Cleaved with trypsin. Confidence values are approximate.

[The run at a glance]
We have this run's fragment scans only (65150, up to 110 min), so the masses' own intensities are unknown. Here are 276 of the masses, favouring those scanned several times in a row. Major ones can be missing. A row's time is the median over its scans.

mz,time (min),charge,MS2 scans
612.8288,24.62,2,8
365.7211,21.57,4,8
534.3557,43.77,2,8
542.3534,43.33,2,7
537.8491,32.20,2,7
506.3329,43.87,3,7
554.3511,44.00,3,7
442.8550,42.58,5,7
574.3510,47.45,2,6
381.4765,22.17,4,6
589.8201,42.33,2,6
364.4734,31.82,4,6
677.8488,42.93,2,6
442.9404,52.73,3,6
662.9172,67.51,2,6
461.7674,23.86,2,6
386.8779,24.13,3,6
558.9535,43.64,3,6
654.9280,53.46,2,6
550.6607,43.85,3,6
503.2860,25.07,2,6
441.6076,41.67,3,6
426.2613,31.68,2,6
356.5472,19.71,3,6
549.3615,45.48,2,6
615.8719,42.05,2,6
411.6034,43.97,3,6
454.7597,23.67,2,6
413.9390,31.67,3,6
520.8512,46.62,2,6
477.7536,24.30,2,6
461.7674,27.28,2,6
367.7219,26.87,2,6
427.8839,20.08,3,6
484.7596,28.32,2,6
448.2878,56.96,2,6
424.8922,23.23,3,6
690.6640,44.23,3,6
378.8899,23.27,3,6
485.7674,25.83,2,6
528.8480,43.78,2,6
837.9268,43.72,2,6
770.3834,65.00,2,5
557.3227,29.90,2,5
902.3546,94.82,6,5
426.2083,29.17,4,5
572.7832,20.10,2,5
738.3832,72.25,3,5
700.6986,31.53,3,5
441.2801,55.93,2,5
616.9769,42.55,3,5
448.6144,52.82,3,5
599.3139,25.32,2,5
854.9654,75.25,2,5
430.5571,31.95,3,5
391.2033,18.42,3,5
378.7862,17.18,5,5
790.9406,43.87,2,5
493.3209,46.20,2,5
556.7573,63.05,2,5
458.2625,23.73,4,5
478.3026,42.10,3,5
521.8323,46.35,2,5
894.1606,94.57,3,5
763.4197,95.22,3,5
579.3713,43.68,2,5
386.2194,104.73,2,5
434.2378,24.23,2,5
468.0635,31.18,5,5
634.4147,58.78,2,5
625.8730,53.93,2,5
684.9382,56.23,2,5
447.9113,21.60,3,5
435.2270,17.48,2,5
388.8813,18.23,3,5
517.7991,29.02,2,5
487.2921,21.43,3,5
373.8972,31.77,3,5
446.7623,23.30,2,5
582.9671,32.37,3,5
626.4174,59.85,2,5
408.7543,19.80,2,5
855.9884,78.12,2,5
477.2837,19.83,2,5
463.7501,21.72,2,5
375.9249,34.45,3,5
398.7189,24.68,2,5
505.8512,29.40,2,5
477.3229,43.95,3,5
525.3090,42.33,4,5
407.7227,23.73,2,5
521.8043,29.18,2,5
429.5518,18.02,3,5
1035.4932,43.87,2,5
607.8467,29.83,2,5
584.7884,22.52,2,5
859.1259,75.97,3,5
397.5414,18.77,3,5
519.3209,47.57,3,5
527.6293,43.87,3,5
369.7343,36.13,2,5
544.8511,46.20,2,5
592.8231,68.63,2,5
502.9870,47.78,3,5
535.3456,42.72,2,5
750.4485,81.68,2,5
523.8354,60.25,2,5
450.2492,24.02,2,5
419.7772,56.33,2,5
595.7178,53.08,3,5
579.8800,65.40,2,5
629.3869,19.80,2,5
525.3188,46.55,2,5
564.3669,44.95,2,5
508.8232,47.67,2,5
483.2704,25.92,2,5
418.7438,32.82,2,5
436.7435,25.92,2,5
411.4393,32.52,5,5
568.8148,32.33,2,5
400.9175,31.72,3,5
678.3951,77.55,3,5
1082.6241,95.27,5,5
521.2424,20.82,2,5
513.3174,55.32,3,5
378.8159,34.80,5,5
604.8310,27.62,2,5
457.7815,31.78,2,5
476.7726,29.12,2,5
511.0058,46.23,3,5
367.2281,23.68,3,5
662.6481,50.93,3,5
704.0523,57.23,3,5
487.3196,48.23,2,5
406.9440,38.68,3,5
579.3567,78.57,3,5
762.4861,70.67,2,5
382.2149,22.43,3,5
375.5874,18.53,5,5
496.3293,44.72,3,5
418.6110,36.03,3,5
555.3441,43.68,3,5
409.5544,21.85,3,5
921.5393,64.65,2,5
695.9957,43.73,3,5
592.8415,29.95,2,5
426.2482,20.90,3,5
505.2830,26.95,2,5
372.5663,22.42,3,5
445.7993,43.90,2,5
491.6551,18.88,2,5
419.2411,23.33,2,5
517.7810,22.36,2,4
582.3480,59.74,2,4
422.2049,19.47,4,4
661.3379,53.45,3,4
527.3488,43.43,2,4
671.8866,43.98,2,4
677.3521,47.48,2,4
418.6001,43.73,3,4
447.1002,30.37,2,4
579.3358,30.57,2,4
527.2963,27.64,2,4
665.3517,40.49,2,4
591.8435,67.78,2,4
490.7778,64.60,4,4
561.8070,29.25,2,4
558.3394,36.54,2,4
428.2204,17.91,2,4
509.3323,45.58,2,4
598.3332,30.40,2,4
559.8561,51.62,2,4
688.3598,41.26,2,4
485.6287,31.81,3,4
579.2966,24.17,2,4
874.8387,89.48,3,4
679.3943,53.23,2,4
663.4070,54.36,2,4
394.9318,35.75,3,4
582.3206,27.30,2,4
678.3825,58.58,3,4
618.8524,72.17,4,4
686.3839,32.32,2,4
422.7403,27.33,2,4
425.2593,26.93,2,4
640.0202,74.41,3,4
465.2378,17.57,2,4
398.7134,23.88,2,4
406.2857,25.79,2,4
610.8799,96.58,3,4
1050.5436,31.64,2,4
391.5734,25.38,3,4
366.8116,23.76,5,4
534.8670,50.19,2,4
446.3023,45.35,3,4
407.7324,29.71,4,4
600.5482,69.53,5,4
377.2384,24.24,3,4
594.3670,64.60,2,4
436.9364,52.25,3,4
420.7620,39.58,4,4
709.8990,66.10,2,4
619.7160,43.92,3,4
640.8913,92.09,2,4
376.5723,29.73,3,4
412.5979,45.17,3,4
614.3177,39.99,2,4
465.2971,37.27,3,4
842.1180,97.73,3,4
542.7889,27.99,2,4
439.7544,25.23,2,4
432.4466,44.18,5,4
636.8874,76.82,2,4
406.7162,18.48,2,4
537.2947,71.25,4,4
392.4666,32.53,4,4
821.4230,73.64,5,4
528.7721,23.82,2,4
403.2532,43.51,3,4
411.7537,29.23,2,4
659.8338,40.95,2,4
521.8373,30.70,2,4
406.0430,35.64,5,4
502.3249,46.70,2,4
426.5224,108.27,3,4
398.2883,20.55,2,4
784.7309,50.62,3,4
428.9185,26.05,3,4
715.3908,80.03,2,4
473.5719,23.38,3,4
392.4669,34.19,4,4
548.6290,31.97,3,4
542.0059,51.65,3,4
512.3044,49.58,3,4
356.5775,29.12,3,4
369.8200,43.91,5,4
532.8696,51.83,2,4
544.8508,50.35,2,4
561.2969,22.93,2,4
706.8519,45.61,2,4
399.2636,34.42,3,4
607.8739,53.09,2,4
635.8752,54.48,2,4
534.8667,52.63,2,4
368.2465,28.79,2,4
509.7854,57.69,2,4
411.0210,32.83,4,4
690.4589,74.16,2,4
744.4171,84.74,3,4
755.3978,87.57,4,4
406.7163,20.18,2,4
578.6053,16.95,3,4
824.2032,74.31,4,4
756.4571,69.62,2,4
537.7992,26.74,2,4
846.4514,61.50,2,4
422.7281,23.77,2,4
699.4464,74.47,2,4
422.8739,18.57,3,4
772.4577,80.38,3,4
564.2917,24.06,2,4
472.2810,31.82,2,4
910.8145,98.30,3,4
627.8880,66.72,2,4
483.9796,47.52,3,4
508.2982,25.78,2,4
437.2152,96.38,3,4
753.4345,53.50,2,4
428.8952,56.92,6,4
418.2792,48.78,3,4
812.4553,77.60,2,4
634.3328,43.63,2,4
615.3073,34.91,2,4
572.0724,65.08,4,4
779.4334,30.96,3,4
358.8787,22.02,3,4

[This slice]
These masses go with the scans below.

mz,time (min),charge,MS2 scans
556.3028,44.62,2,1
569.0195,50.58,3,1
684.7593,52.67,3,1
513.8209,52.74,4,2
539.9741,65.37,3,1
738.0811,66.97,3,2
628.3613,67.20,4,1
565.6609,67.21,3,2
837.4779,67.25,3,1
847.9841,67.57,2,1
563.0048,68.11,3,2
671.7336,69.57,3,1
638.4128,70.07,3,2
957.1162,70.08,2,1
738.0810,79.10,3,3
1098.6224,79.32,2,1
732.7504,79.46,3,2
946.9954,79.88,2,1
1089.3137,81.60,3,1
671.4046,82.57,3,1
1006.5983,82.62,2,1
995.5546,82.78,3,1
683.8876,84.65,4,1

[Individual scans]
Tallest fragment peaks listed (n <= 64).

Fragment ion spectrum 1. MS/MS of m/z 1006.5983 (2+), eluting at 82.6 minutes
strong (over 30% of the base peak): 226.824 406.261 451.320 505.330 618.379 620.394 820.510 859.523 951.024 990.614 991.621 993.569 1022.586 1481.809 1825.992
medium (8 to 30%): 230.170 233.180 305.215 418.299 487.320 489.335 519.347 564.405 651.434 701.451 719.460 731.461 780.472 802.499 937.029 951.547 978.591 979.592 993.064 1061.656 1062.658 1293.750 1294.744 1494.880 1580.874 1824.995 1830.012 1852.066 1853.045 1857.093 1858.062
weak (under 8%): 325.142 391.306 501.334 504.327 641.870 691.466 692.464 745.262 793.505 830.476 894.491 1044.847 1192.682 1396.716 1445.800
Proposed sequence: [+304.2071]-TITVTMAPIESIK[+304.2071] (firm)
Matched peaks: {"y1": 451.320, "y2": 564.405, "y3": 651.434, "y4": 780.472, "y6": 990.614, "y7": 1061.656, "y8": 1192.682, "y9": 1293.750, "b1": 406.261, "b2": 519.347, "b3": 620.394, "b4": 719.460, "b5": 820.510, "b6": 951.547, "b7": 1022.586, "b2-H2O": 501.334, "b4-H2O": 701.451, "b5-H2O": 802.499, "a4": 691.466, "cleaved tag": 305.215, "y6 isotope": 991.621, "y7 isotope": 1062.658}

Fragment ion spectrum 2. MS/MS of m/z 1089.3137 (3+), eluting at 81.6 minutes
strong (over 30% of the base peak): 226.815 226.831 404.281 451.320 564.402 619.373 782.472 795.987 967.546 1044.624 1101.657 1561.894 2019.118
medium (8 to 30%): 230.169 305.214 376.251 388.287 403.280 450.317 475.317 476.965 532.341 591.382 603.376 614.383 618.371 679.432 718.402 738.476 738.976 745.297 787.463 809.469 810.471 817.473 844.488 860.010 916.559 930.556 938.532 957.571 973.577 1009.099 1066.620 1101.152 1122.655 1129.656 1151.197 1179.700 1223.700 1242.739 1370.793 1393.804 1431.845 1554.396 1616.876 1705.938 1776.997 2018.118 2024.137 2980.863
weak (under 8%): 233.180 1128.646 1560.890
Proposed sequence: [+304.2071]-AVQDVILK[+304.2071]NGALNAAIVGQPAYK[+304.2071] (good)
Matched peaks: {"y1": 451.320, "y2": 614.383, "y4": 782.472, "y6": 967.546, "y7": 1066.620, "y8": 1179.700, "y13²⁺": 810.471, "b1": 376.251, "b2": 475.317, "b3": 603.376, "b4": 718.402, "b5": 817.473, "b6": 930.556, "b8²⁺": 738.476, "b19²⁺": 1242.739, "cleaved tag": 305.214, "b8²⁺ isotope": 738.976}

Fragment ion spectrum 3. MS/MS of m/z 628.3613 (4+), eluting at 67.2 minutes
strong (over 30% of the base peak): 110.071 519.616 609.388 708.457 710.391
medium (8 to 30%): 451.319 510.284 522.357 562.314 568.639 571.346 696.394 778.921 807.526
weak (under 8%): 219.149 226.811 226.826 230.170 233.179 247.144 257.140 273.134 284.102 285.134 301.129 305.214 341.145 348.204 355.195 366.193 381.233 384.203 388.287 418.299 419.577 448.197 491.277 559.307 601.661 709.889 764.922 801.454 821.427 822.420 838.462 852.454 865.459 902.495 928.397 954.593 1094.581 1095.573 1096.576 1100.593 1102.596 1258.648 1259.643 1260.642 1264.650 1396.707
Proposed sequence: [+304.2071]-GEAFK[+304.2071]DYHFVVSAK[+304.2071] (firm)
Matched peaks: {"y1": 451.319, "y2": 522.357, "y3": 609.388, "y4": 708.457, "y5": 807.526, "y6": 954.593, "b2": 491.277, "b3": 562.314, "b5²⁺": 571.346, "b7²⁺": 710.391, "b8²⁺": 778.921, "b8³⁺": 519.616, "b9²⁺": 852.454, "b9³⁺": 568.639, "b10³⁺": 601.661, "FV-CO internal": 219.149, "FV internal": 247.144, "HF-CO internal": 257.140, "YH-CO internal": 273.134, "HF internal": 285.134, "YH internal": 301.129, "HFV internal": 384.203, "YHF internal": 448.197, "immonium H": 110.071, "cleaved tag": 305.214}

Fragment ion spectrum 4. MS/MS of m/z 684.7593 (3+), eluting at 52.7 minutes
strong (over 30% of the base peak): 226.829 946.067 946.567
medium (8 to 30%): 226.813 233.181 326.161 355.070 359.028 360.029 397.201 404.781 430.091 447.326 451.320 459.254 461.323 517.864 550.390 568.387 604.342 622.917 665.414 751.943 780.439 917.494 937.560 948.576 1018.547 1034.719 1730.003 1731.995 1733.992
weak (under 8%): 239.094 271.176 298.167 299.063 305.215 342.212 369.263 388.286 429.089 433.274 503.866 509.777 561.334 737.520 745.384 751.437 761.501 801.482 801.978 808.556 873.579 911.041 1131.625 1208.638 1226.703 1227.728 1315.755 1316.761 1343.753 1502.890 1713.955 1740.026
Proposed sequence: [+304.2071]-K[+304.2071]ALLTHDDVK[+304.2071] (firm)
Matched peaks: {"y1": 451.320, "y2": 550.390, "y3": 665.414, "y4": 780.439, "y5": 917.494, "y5²⁺": 459.254, "y6": 1018.547, "y6²⁺": 509.777, "y7": 1131.625, "y9": 1315.755, "b1": 737.520, "b1²⁺": 369.263, "b2": 808.556, "b2²⁺": 404.781, "b3²⁺": 461.323, "b4": 1034.719, "b4²⁺": 517.864, "b5²⁺": 568.387, "b8": 1502.890, "b8²⁺": 751.943, "b9²⁺": 801.482, "y8-H2O": 1226.703, "cleaved tag": 305.215, "b9²⁺ isotope": 801.978, "y9 isotope": 1316.761}

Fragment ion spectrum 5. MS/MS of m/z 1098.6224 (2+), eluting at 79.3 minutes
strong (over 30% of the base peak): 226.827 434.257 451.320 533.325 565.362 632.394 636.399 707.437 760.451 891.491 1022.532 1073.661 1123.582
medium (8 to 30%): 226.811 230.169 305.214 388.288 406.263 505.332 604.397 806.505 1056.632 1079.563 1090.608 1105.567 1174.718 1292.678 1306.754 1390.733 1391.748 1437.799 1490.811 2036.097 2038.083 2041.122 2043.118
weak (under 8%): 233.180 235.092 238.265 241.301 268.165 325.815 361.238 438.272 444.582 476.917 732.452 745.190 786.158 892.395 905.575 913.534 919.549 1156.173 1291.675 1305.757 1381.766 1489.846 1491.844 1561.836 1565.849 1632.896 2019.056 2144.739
Proposed sequence: [+304.2071]-EVVQMMTPAVVAANK[+304.2071] (firm)
Matched peaks: {"y1": 451.320, "y2": 565.362, "y3": 636.399, "y4": 707.437, "y5": 806.505, "y6": 905.575, "y8": 1073.661, "y9": 1174.718, "y10": 1305.757, "b1": 434.257, "b2": 533.325, "b3": 632.394, "b4": 760.451, "b5": 891.491, "b6": 1022.532, "b7": 1123.582, "b9": 1291.675, "b10": 1390.733, "y8-NH3": 1056.632, "b7-H2O": 1105.567, "a1": 406.263, "a2": 505.332, "a3": 604.397, "a4": 732.452, "PAV internal": 268.165, "PAVVA internal": 438.272, "cleaved tag": 305.214, "y10 isotope": 1306.754, "b10 isotope": 1391.748}

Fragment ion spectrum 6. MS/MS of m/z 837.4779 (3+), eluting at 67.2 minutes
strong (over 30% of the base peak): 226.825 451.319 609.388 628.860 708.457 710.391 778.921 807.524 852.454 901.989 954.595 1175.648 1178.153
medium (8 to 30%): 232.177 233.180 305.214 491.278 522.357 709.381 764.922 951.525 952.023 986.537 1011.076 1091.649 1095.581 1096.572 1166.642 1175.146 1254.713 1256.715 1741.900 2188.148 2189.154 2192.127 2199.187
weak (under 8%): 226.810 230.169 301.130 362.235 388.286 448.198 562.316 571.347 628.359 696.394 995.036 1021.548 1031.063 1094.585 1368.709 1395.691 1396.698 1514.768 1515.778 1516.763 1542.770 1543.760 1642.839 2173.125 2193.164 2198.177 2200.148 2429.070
The same neutral mass as scan 3, at another charge and at about the same time. Shared peaks include scan 3's b8²⁺, b9²⁺, y1, y2, y3, y4, y5 and y6.
Proposed sequence: [+304.2071]-GEAFK[+304.2071]DYHFVVSAK[+304.2071] (firm)
Matched peaks: {"y1": 451.319, "y2": 522.357, "y3": 609.388, "y4": 708.457, "y5": 807.524, "y6": 954.595, "y7": 1091.649, "y8": 1254.713, "b1": 362.235, "b2": 491.278, "b3": 562.316, "b4": 709.381, "b5²⁺": 571.347, "b6": 1256.715, "b6²⁺": 628.860, "b7²⁺": 710.391, "b8²⁺": 778.921, "b9²⁺": 852.454, "b10²⁺": 901.989, "b11²⁺": 951.525, "b12²⁺": 995.036, "b13-H2O²⁺": 1021.548, "YH internal": 301.130, "YHF internal": 448.198, "cleaved tag": 305.214, "b11²⁺ isotope": 952.023}

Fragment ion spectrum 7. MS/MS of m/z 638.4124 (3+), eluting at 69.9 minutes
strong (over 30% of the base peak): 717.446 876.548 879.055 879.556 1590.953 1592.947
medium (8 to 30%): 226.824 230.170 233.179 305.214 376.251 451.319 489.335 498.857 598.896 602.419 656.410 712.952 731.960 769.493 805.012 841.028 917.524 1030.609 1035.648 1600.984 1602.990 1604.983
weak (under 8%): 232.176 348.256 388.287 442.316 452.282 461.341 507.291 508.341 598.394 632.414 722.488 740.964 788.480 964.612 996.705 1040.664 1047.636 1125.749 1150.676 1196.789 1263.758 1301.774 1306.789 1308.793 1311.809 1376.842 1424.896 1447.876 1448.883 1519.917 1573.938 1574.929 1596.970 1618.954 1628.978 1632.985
Proposed sequence: [+304.2071]-ALLDAELK[+304.2071]K[+304.2071] (firm)
Matched peaks: {"y1": 451.319, "y2²⁺": 442.316, "y3": 996.705, "y3²⁺": 498.857, "y4": 1125.749, "y5": 1196.789, "y5²⁺": 598.896, "y6": 1311.809, "y6²⁺": 656.410, "y7": 1424.896, "y7²⁺": 712.952, "y8²⁺": 769.493, "b1": 376.251, "b2": 489.335, "b3": 602.419, "b4": 717.446, "b5": 788.480, "b6": 917.524, "b7": 1030.609, "b8²⁺": 731.960, "a1": 348.256, "a2": 461.341, "precursor-H2O³⁺": 632.414, "cleaved tag": 305.214}

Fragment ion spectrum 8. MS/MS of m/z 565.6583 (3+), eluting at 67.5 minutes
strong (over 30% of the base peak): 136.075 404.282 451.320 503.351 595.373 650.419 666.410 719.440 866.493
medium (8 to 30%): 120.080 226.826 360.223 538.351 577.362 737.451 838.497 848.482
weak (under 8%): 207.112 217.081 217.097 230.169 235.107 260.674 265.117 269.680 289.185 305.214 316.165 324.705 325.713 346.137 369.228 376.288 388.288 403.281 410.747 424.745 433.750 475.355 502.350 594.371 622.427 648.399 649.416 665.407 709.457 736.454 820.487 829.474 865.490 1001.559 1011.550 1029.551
Proposed sequence: [+304.2071]-VVFSEYAGSK[+304.2071] (firm)
Matched peaks: {"y1": 451.320, "y2": 538.351, "y2²⁺": 269.680, "y3": 595.373, "y4": 666.410, "y5": 829.474, "b1": 404.282, "b2": 503.351, "b3": 650.419, "b4": 737.451, "b5": 866.493, "b6": 1029.551, "y2-H2O²⁺": 260.674, "y3-H2O": 577.362, "y3-H2O²⁺": 289.185, "y4-H2O": 648.399, "y4-H2O²⁺": 324.705, "b4-H2O": 719.440, "b5-H2O": 848.482, "b6-H2O": 1011.550, "a1": 376.288, "a2": 475.355, "a3": 622.427, "a4": 709.457, "a5": 838.497, "a6": 1001.559, "FS-CO internal": 207.112, "SE internal": 217.081, "FS-H2O internal": 217.097, "FS internal": 235.107, "immonium F": 120.080, "immonium Y": 136.075, "cleaved tag": 305.214}

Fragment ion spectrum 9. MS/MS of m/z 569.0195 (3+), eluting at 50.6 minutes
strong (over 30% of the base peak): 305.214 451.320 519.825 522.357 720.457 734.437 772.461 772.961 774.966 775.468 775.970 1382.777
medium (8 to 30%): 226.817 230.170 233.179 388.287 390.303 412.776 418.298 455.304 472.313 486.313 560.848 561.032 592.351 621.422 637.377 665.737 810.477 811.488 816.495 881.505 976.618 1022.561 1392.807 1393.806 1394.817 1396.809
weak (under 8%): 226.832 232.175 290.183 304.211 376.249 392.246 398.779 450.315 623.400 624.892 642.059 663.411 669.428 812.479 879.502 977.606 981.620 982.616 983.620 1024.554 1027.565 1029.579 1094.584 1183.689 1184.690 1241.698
Proposed sequence: [+304.2071]-SK[+304.2071]FPDAK[+304.2071] (firm)
Matched peaks: {"y1": 451.320, "y2": 522.357, "y4": 734.437, "y5": 881.505, "b1": 392.246, "b2²⁺": 412.776, "b3²⁺": 486.313, "b5": 1183.689, "b5²⁺": 592.351, "cleaved tag": 305.214, "b5 isotope": 1184.690}

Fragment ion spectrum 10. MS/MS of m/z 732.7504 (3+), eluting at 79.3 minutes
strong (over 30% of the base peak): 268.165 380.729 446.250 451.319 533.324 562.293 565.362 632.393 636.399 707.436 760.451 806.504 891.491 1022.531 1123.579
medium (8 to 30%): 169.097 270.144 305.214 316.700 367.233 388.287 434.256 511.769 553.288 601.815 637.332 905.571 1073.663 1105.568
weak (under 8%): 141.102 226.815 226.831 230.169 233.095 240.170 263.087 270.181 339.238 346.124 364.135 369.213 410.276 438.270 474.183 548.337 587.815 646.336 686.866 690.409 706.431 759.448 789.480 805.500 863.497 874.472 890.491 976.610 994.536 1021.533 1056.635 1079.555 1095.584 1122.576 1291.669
The same neutral mass as scan 5, in a different charge state and at about the same time. The peaks in common include scan 5's b9, y1, y2, y3, y4, y5, y6 and y8.
Proposed sequence: [+304.2071]-EVVQMMTPAVVAANK[+304.2071] (firm)
Matched peaks: {"y1": 451.319, "y2": 565.362, "y3": 636.399, "y4": 707.436, "y5": 806.504, "y6": 905.571, "y7": 976.610, "y8": 1073.663, "b1": 434.256, "b2": 533.324, "b3": 632.393, "b4": 760.451, "b5": 891.491, "b6": 1022.531, "b7": 1123.579, "b9": 1291.669, "y2-NH3": 548.337, "y4-NH3": 690.409, "y5-NH3": 789.480, "y8-NH3": 1056.635, "b5-NH3": 874.472, "b7-H2O": 1105.568, "a5": 863.497, "a6": 994.536, "a7": 1095.584, "PA-CO internal": 141.102, "PA internal": 169.097, "MT internal": 233.095, "MM internal": 263.087, "PAV internal": 268.165, "TPA internal": 270.144, "AVV internal": 270.181, "MMT-H2O internal": 346.124, "MMT internal": 364.135, "PAVV internal": 367.233, "TPAV internal": 369.213, "PAVVA internal": 438.270, "cleaved tag": 305.214}

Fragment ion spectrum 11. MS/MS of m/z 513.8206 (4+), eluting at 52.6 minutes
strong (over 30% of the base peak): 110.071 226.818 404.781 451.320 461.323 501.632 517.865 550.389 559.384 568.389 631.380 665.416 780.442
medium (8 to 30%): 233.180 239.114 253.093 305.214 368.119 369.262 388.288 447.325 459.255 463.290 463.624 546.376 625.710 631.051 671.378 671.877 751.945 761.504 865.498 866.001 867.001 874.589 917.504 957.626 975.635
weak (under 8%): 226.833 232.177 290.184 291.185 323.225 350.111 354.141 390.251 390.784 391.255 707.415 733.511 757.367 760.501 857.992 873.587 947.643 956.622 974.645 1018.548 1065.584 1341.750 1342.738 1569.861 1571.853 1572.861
The same neutral mass as scan 4, in a different charge state and at about the same time. The peaks in common include scan 4's b8²⁺, y1, y2, y3, y4, y5, y5²⁺ and y6.
Proposed sequence: [+304.2071]-K[+304.2071]ALLTHDDVK[+304.2071] (firm)
Matched peaks: {"y1": 451.320, "y2": 550.389, "y3": 665.416, "y4": 780.442, "y5": 917.504, "y5²⁺": 459.255, "y6": 1018.548, "b1²⁺": 369.262, "b2²⁺": 404.781, "b3²⁺": 461.323, "b4²⁺": 517.865, "b5²⁺": 568.389, "b7³⁺": 463.290, "b8²⁺": 751.945, "b8³⁺": 501.632, "b5-H2O²⁺": 559.384, "TH internal": 239.114, "HD internal": 253.093, "THD internal": 354.141, "HDD internal": 368.119, "immonium H": 110.071, "cleaved tag": 305.214, "b7³⁺ isotope": 463.624}

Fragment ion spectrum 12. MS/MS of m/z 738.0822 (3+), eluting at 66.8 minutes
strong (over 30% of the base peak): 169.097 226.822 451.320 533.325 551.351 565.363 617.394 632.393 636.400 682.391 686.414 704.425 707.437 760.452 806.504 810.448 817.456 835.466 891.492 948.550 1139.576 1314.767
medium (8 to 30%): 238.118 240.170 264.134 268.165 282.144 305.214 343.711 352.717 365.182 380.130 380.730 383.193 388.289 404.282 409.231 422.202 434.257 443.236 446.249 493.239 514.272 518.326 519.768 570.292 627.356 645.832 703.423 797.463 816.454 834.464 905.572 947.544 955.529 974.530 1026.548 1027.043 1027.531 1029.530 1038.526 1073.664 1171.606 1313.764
Relative to scan 5, this peptide measures about 15.99 Da heavier. Shared peaks include scan 5's b5, y1, y2, y3, y4, y5, y6 and y8. Moved by the same mass: scan 5's b6 to 1038.526, b7 to 1139.576.
Proposed sequence: [+304.2071]-EVVQMM[+15.9949]TPAVVAANK[+304.2071] (firm)
Matched peaks: {"y1": 451.320, "y2": 565.363, "y3": 636.400, "y4": 707.437, "y5": 806.504, "y6": 905.572, "y8": 1073.664, "b1": 434.257, "b2": 533.325, "b3": 632.393, "b4": 760.452, "b5": 891.492, "b6": 1038.526, "b7": 1139.576, "b6-CH4SO": 974.530, "PAV internal": 268.165, "MM[+15.9949]T internal": 380.130, "cleaved tag": 305.214}

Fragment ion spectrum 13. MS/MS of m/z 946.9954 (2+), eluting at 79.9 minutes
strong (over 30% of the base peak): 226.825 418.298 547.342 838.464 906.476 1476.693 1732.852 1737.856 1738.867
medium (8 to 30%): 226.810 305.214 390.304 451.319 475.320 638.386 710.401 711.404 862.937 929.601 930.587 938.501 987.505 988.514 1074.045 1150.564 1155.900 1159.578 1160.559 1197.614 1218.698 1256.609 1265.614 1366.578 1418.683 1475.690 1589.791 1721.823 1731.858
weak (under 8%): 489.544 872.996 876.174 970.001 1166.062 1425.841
Proposed sequence: [+304.2071]-IGYSFDYGGLINNR (good)
Matched peaks: {"y8": 906.476, "y12": 1418.683, "y13": 1475.690, "b1": 418.298, "b2": 475.320, "b3": 638.386, "b6": 987.505, "b7": 1150.564, "a1": 390.304, "cleaved tag": 305.214}

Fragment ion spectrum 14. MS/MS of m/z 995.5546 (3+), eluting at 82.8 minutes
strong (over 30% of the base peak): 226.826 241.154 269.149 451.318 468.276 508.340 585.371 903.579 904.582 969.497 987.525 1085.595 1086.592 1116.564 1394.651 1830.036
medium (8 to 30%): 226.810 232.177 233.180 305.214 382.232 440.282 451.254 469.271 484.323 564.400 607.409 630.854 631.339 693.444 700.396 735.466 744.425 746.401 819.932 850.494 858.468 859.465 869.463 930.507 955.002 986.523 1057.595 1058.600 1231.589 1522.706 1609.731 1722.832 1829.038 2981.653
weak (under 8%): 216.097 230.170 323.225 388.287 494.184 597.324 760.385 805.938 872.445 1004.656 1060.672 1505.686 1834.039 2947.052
Proposed sequence: [+304.2071]-K[+304.2071]YGTSDSGSFVNGLLDQVGK[+304.2071] (good)
Matched peaks: {"y1": 451.318, "y2": 508.340, "y3": 607.409, "y4": 735.466, "y5": 850.494, "b6²⁺": 630.854, "b9²⁺": 746.401, "b10²⁺": 819.932, "b11²⁺": 869.463, "b13²⁺": 955.002, "cleaved tag": 305.214}
Apparently also in the isolation window: [+304.2071]-YYLNAGVPIEIK[+304.2071], charge 2, m/z 994.59; its peaks: y2 564.400, b2 631.339, y3 693.444, b3 744.425, b4 858.468, y5 903.579, b6 986.523, b7 1085.595

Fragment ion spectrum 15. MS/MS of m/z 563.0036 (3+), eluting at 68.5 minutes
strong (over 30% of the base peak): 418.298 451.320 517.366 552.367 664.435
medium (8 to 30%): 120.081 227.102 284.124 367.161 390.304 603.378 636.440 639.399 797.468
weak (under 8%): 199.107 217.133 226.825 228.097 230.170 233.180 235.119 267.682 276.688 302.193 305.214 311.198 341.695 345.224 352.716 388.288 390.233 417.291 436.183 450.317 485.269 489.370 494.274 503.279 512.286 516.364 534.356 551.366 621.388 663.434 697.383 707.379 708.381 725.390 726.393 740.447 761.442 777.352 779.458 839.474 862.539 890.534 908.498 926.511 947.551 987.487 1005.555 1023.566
Proposed sequence: [+304.2071]-IVFPEGTSTK[+304.2071] (firm)
Matched peaks: {"y1": 451.320, "y2": 552.367, "y2²⁺": 276.688, "y3": 639.399, "y4": 740.447, "y5": 797.468, "y6": 926.511, "y7": 1023.566, "y7²⁺": 512.286, "b1": 418.298, "b2": 517.366, "b3": 664.435, "b5": 890.534, "b6": 947.551, "y2-H2O": 534.356, "y2-H2O²⁺": 267.682, "y3-H2O": 621.388, "y3-H2O²⁺": 311.198, "y5-H2O": 779.458, "y5-H2O²⁺": 390.233, "y6-H2O": 908.498, "y7-H2O": 1005.555, "y7-H2O²⁺": 503.279, "a1": 390.304, "a2": 489.370, "a3": 636.440, "a5": 862.539, "PE-CO internal": 199.107, "PE internal": 227.102, "PEG internal": 284.124, "immonium F": 120.081, "cleaved tag": 305.214}

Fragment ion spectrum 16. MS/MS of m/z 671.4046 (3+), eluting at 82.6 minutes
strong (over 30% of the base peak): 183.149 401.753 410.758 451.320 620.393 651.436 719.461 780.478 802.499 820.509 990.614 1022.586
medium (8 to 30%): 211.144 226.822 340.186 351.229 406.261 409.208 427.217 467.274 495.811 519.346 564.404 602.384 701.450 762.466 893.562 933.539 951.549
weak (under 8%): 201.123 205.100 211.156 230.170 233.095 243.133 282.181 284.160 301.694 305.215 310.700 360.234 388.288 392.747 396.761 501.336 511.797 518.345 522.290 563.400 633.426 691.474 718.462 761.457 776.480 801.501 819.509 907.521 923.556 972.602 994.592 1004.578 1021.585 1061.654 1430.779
Same neutral mass as scan 1, at another charge and at about the same time. The peaks in common include scan 1's b6, b7, y1, y2, y3, y4, y6 and y7.
Proposed sequence: [+304.2071]-TITVTMAPIESIK[+304.2071] (firm)
Matched peaks: {"y1": 451.320, "y2": 564.404, "y3": 651.436, "y4": 780.478, "y5": 893.562, "y6": 990.614, "y6²⁺": 495.811, "y7": 1061.654, "b1": 406.261, "b2": 519.346, "b3": 620.393, "b4": 719.461, "b5": 820.509, "b6": 951.549, "b7": 1022.586, "y3-H2O": 633.426, "y4-H2O": 762.466, "y6-H2O": 972.602, "b2-H2O": 501.336, "b3-H2O": 602.384, "b4-H2O": 701.450, "b5-H2O": 802.499, "b6-H2O": 933.539, "b7-H2O": 1004.578, "b11-H2O": 1430.779, "a6": 923.556, "a7": 994.592, "PI-CO internal": 183.149, "TV internal": 201.123, "TM-CO internal": 205.100, "PI internal": 211.144, "TM internal": 233.095, "IE internal": 243.133, "API internal": 282.181, "PIE internal": 340.186, "PIES internal": 427.217, "cleaved tag": 305.215}

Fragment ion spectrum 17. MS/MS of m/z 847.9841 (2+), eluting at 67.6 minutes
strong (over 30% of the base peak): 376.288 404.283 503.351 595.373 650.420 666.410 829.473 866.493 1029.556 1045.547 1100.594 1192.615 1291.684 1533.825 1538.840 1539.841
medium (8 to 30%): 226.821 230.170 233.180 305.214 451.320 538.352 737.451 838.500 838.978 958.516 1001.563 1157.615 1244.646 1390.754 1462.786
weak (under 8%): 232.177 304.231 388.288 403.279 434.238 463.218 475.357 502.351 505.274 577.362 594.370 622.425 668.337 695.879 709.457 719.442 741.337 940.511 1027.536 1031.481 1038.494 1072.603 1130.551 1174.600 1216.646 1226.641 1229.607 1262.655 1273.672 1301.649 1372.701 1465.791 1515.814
Same neutral mass as scan 8, in a different charge state and at about the same time. The peaks in common include that scan's b4, b5, b6, y1, y2, y3, y4 and y5.
Proposed sequence: [+304.2071]-VVFSEYAGSK[+304.2071] (firm)
Matched peaks: {"y1": 451.320, "y2": 538.352, "y3": 595.373, "y4": 666.410, "y5": 829.473, "y6": 958.516, "y7": 1045.547, "y8": 1192.615, "y9": 1291.684, "b1": 404.283, "b2": 503.351, "b3": 650.420, "b4": 737.451, "b5": 866.493, "b6": 1029.556, "b7": 1100.594, "b8": 1157.615, "b9": 1244.646, "y3-H2O": 577.362, "y6-H2O": 940.511, "y7-H2O": 1027.536, "y8-H2O": 1174.600, "y9-H2O": 1273.672, "b4-H2O": 719.442, "b9-H2O": 1226.641, "a1": 376.288, "a2": 475.357, "a3": 622.425, "a4": 709.457, "a5": 838.500, "a6": 1001.563, "a7": 1072.603, "a9": 1216.646, "precursor-H2O²⁺": 838.978, "VFSE internal": 463.218, "cleaved tag": 305.214}

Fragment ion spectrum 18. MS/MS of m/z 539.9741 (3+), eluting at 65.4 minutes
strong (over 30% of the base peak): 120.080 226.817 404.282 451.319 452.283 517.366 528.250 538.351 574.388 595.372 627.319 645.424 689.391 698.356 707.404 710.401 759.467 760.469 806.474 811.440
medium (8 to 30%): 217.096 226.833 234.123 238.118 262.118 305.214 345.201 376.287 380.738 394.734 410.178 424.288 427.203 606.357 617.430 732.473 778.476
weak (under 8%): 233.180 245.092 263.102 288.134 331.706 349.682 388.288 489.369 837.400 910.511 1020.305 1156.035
Proposed sequence: not identified
Part of the spectrum fits: [+304.2071]-FPGTVIAVTHDR, charge 3, m/z 539.64; its peaks: y3 427.203, y4 528.250, b3 606.357, y5 627.319, y6 698.356, b4 707.404, b5 806.474, y7 811.440, y8 910.511

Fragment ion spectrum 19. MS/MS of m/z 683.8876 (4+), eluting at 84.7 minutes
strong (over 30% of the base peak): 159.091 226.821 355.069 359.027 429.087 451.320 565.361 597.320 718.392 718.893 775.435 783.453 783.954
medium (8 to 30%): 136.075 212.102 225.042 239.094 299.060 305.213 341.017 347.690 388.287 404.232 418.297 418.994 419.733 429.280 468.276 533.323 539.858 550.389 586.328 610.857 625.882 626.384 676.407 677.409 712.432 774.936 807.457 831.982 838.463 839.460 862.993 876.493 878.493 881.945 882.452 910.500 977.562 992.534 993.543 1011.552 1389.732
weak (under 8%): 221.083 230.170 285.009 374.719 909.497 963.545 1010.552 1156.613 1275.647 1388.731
Proposed sequence: [+304.2071]-YEPLAVLEHYQDLHGLVK[+304.2071] (firm)
Matched peaks: {"y1": 451.320, "y2": 550.389, "y5²⁺": 429.280, "y14²⁺": 963.545, "b1": 468.276, "b2": 597.320, "b4": 807.457, "b5": 878.493, "b6": 977.562, "b12²⁺": 881.945, "immonium Y": 136.075, "cleaved tag": 305.213, "b12²⁺ isotope": 882.452}
Apparently also in the isolation window: [+304.2071]-YVDVGATYYFNK[+304.2071], charge 3, m/z 683.37; its peaks: y2 565.361, y3 712.432, b5 838.463, b6 909.497, b7 1010.552

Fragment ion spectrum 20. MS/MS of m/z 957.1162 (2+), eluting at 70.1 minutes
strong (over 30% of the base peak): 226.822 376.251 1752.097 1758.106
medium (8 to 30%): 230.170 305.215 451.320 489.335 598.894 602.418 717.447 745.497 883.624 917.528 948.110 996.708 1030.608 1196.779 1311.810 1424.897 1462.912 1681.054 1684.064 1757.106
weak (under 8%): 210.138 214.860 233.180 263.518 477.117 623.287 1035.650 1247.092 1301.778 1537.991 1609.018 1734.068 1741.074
The same neutral mass as scan 7, at another charge and at about the same time. Shared peaks include scan 7's b6, b7, y1, y3, y5, y5²⁺, y6 and y7.
Proposed sequence: [+304.2071]-ALLDAELK[+304.2071]K[+304.2071] (firm)
Matched peaks: {"y1": 451.320, "y2": 883.624, "y3": 996.708, "y5": 1196.779, "y5²⁺": 598.894, "y6": 1311.810, "y7": 1424.897, "y8": 1537.991, "b1": 376.251, "b2": 489.335, "b3": 602.418, "b4": 717.447, "b6": 917.528, "b7": 1030.608, "b8": 1462.912, "precursor-H2O²⁺": 948.110, "cleaved tag": 305.215}

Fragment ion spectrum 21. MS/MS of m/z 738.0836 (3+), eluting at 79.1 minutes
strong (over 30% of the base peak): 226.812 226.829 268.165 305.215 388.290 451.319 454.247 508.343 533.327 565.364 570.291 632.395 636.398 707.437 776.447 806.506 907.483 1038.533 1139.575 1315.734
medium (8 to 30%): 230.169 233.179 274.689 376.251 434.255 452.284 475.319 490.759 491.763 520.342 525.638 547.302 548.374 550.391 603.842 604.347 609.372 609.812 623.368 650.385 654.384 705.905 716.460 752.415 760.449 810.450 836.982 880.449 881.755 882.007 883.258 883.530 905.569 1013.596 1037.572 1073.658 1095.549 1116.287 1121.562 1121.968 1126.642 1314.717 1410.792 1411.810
The same precursor as scan 12, but 12 min later. A modification may sit on another residue here, which would move the fragments between the two sites. Shared peaks include scan 12's b7, y1, y2, y3, y4, y5, y6 and y8.
Proposed sequence: [+304.2071]-EVVQM[+15.9949]MTPAVVAANK[+304.2071] (firm)
Matched peaks: {"y1": 451.319, "y2": 565.364, "y3": 636.398, "y4": 707.437, "y5": 806.506, "y6": 905.569, "y8": 1073.658, "b1": 434.255, "b2": 533.327, "b3": 632.395, "b4": 760.449, "b5": 907.483, "b6": 1038.533, "b7": 1139.575, "b7-H2O": 1121.562, "PAV internal": 268.165, "cleaved tag": 305.215}

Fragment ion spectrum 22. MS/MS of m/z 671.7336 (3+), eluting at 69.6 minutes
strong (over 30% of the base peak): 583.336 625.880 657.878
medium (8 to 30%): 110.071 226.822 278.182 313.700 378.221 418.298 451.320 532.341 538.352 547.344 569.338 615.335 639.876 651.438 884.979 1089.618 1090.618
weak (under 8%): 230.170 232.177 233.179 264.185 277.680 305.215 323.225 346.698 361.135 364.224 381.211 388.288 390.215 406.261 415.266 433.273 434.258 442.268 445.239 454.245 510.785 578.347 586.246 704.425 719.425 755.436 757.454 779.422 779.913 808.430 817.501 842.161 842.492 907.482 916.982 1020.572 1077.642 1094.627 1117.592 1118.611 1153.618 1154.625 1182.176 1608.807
Proposed sequence: [+304.2071]-TTANSQLTGALLSK[+304.2071] (good)
Matched peaks: {"y1": 451.320, "y2": 538.352, "y3": 651.438, "b1": 406.261, "b3": 578.347, "b5": 779.422, "b6": 907.482, "b7": 1020.572, "cleaved tag": 305.215}

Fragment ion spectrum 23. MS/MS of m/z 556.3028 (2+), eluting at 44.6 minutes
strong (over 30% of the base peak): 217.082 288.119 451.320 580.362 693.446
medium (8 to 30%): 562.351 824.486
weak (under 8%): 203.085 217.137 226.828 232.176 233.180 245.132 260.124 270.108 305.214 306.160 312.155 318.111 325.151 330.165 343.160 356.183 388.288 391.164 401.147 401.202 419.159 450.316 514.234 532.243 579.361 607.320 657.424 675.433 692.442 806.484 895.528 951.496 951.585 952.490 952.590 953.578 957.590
Proposed sequence: TDAMLEK[+304.2071] (firm)
Matched peaks: {"y1": 451.320, "y2": 580.362, "y3": 693.446, "y4": 824.486, "y5": 895.528, "b2": 217.082, "b3": 288.119, "b4": 419.159, "b5": 532.243, "y2-H2O": 562.351, "y3-H2O": 675.433, "b3-H2O": 270.108, "b4-H2O": 401.147, "b5-H2O": 514.234, "a3": 260.124, "a4": 391.164, "AM internal": 203.085, "ML-CO internal": 217.137, "ML internal": 245.132, "DAM internal": 318.111, "cleaved tag": 305.214}

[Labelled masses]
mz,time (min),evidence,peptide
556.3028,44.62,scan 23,TDAMLEK[+304.2071]
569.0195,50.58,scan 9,[+304.2071]-SK[+304.2071]FPDAK[+304.2071]
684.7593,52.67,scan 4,[+304.2071]-K[+304.2071]ALLTHDDVK[+304.2071]
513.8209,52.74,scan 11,[+304.2071]-K[+304.2071]ALLTHDDVK[+304.2071]
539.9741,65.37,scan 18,unknown
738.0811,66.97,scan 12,[+304.2071]-EVVQMM[+15.9949]TPAVVAANK[+304.2071]
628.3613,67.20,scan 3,[+304.2071]-GEAFK[+304.2071]DYHFVVSAK[+304.2071]
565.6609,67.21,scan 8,[+304.2071]-VVFSEYAGSK[+304.2071]
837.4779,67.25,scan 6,[+304.2071]-GEAFK[+304.2071]DYHFVVSAK[+304.2071]
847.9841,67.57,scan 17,[+304.2071]-VVFSEYAGSK[+304.2071]
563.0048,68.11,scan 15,[+304.2071]-IVFPEGTSTK[+304.2071]
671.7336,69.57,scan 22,[+304.2071]-TTANSQLTGALLSK[+304.2071]
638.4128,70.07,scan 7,[+304.2071]-ALLDAELK[+304.2071]K[+304.2071]
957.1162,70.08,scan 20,[+304.2071]-ALLDAELK[+304.2071]K[+304.2071]
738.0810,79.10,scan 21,[+304.2071]-EVVQM[+15.9949]MTPAVVAANK[+304.2071]
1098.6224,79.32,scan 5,[+304.2071]-EVVQMMTPAVVAANK[+304.2071]
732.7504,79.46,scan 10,[+304.2071]-EVVQMMTPAVVAANK[+304.2071]
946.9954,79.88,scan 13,[+304.2071]-IGYSFDYGGLINNR
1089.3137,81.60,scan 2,[+304.2071]-AVQDVILK[+304.2071]NGALNAAIVGQPAYK[+304.2071]
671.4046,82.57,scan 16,[+304.2071]-TITVTMAPIESIK[+304.2071]
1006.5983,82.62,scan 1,[+304.2071]-TITVTMAPIESIK[+304.2071]
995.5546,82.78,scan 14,[+304.2071]-K[+304.2071]YGTSDSGSFVNGLLDQVGK[+304.2071]
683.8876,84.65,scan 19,[+304.2071]-YEPLAVLEHYQDLHGLVK[+304.2071]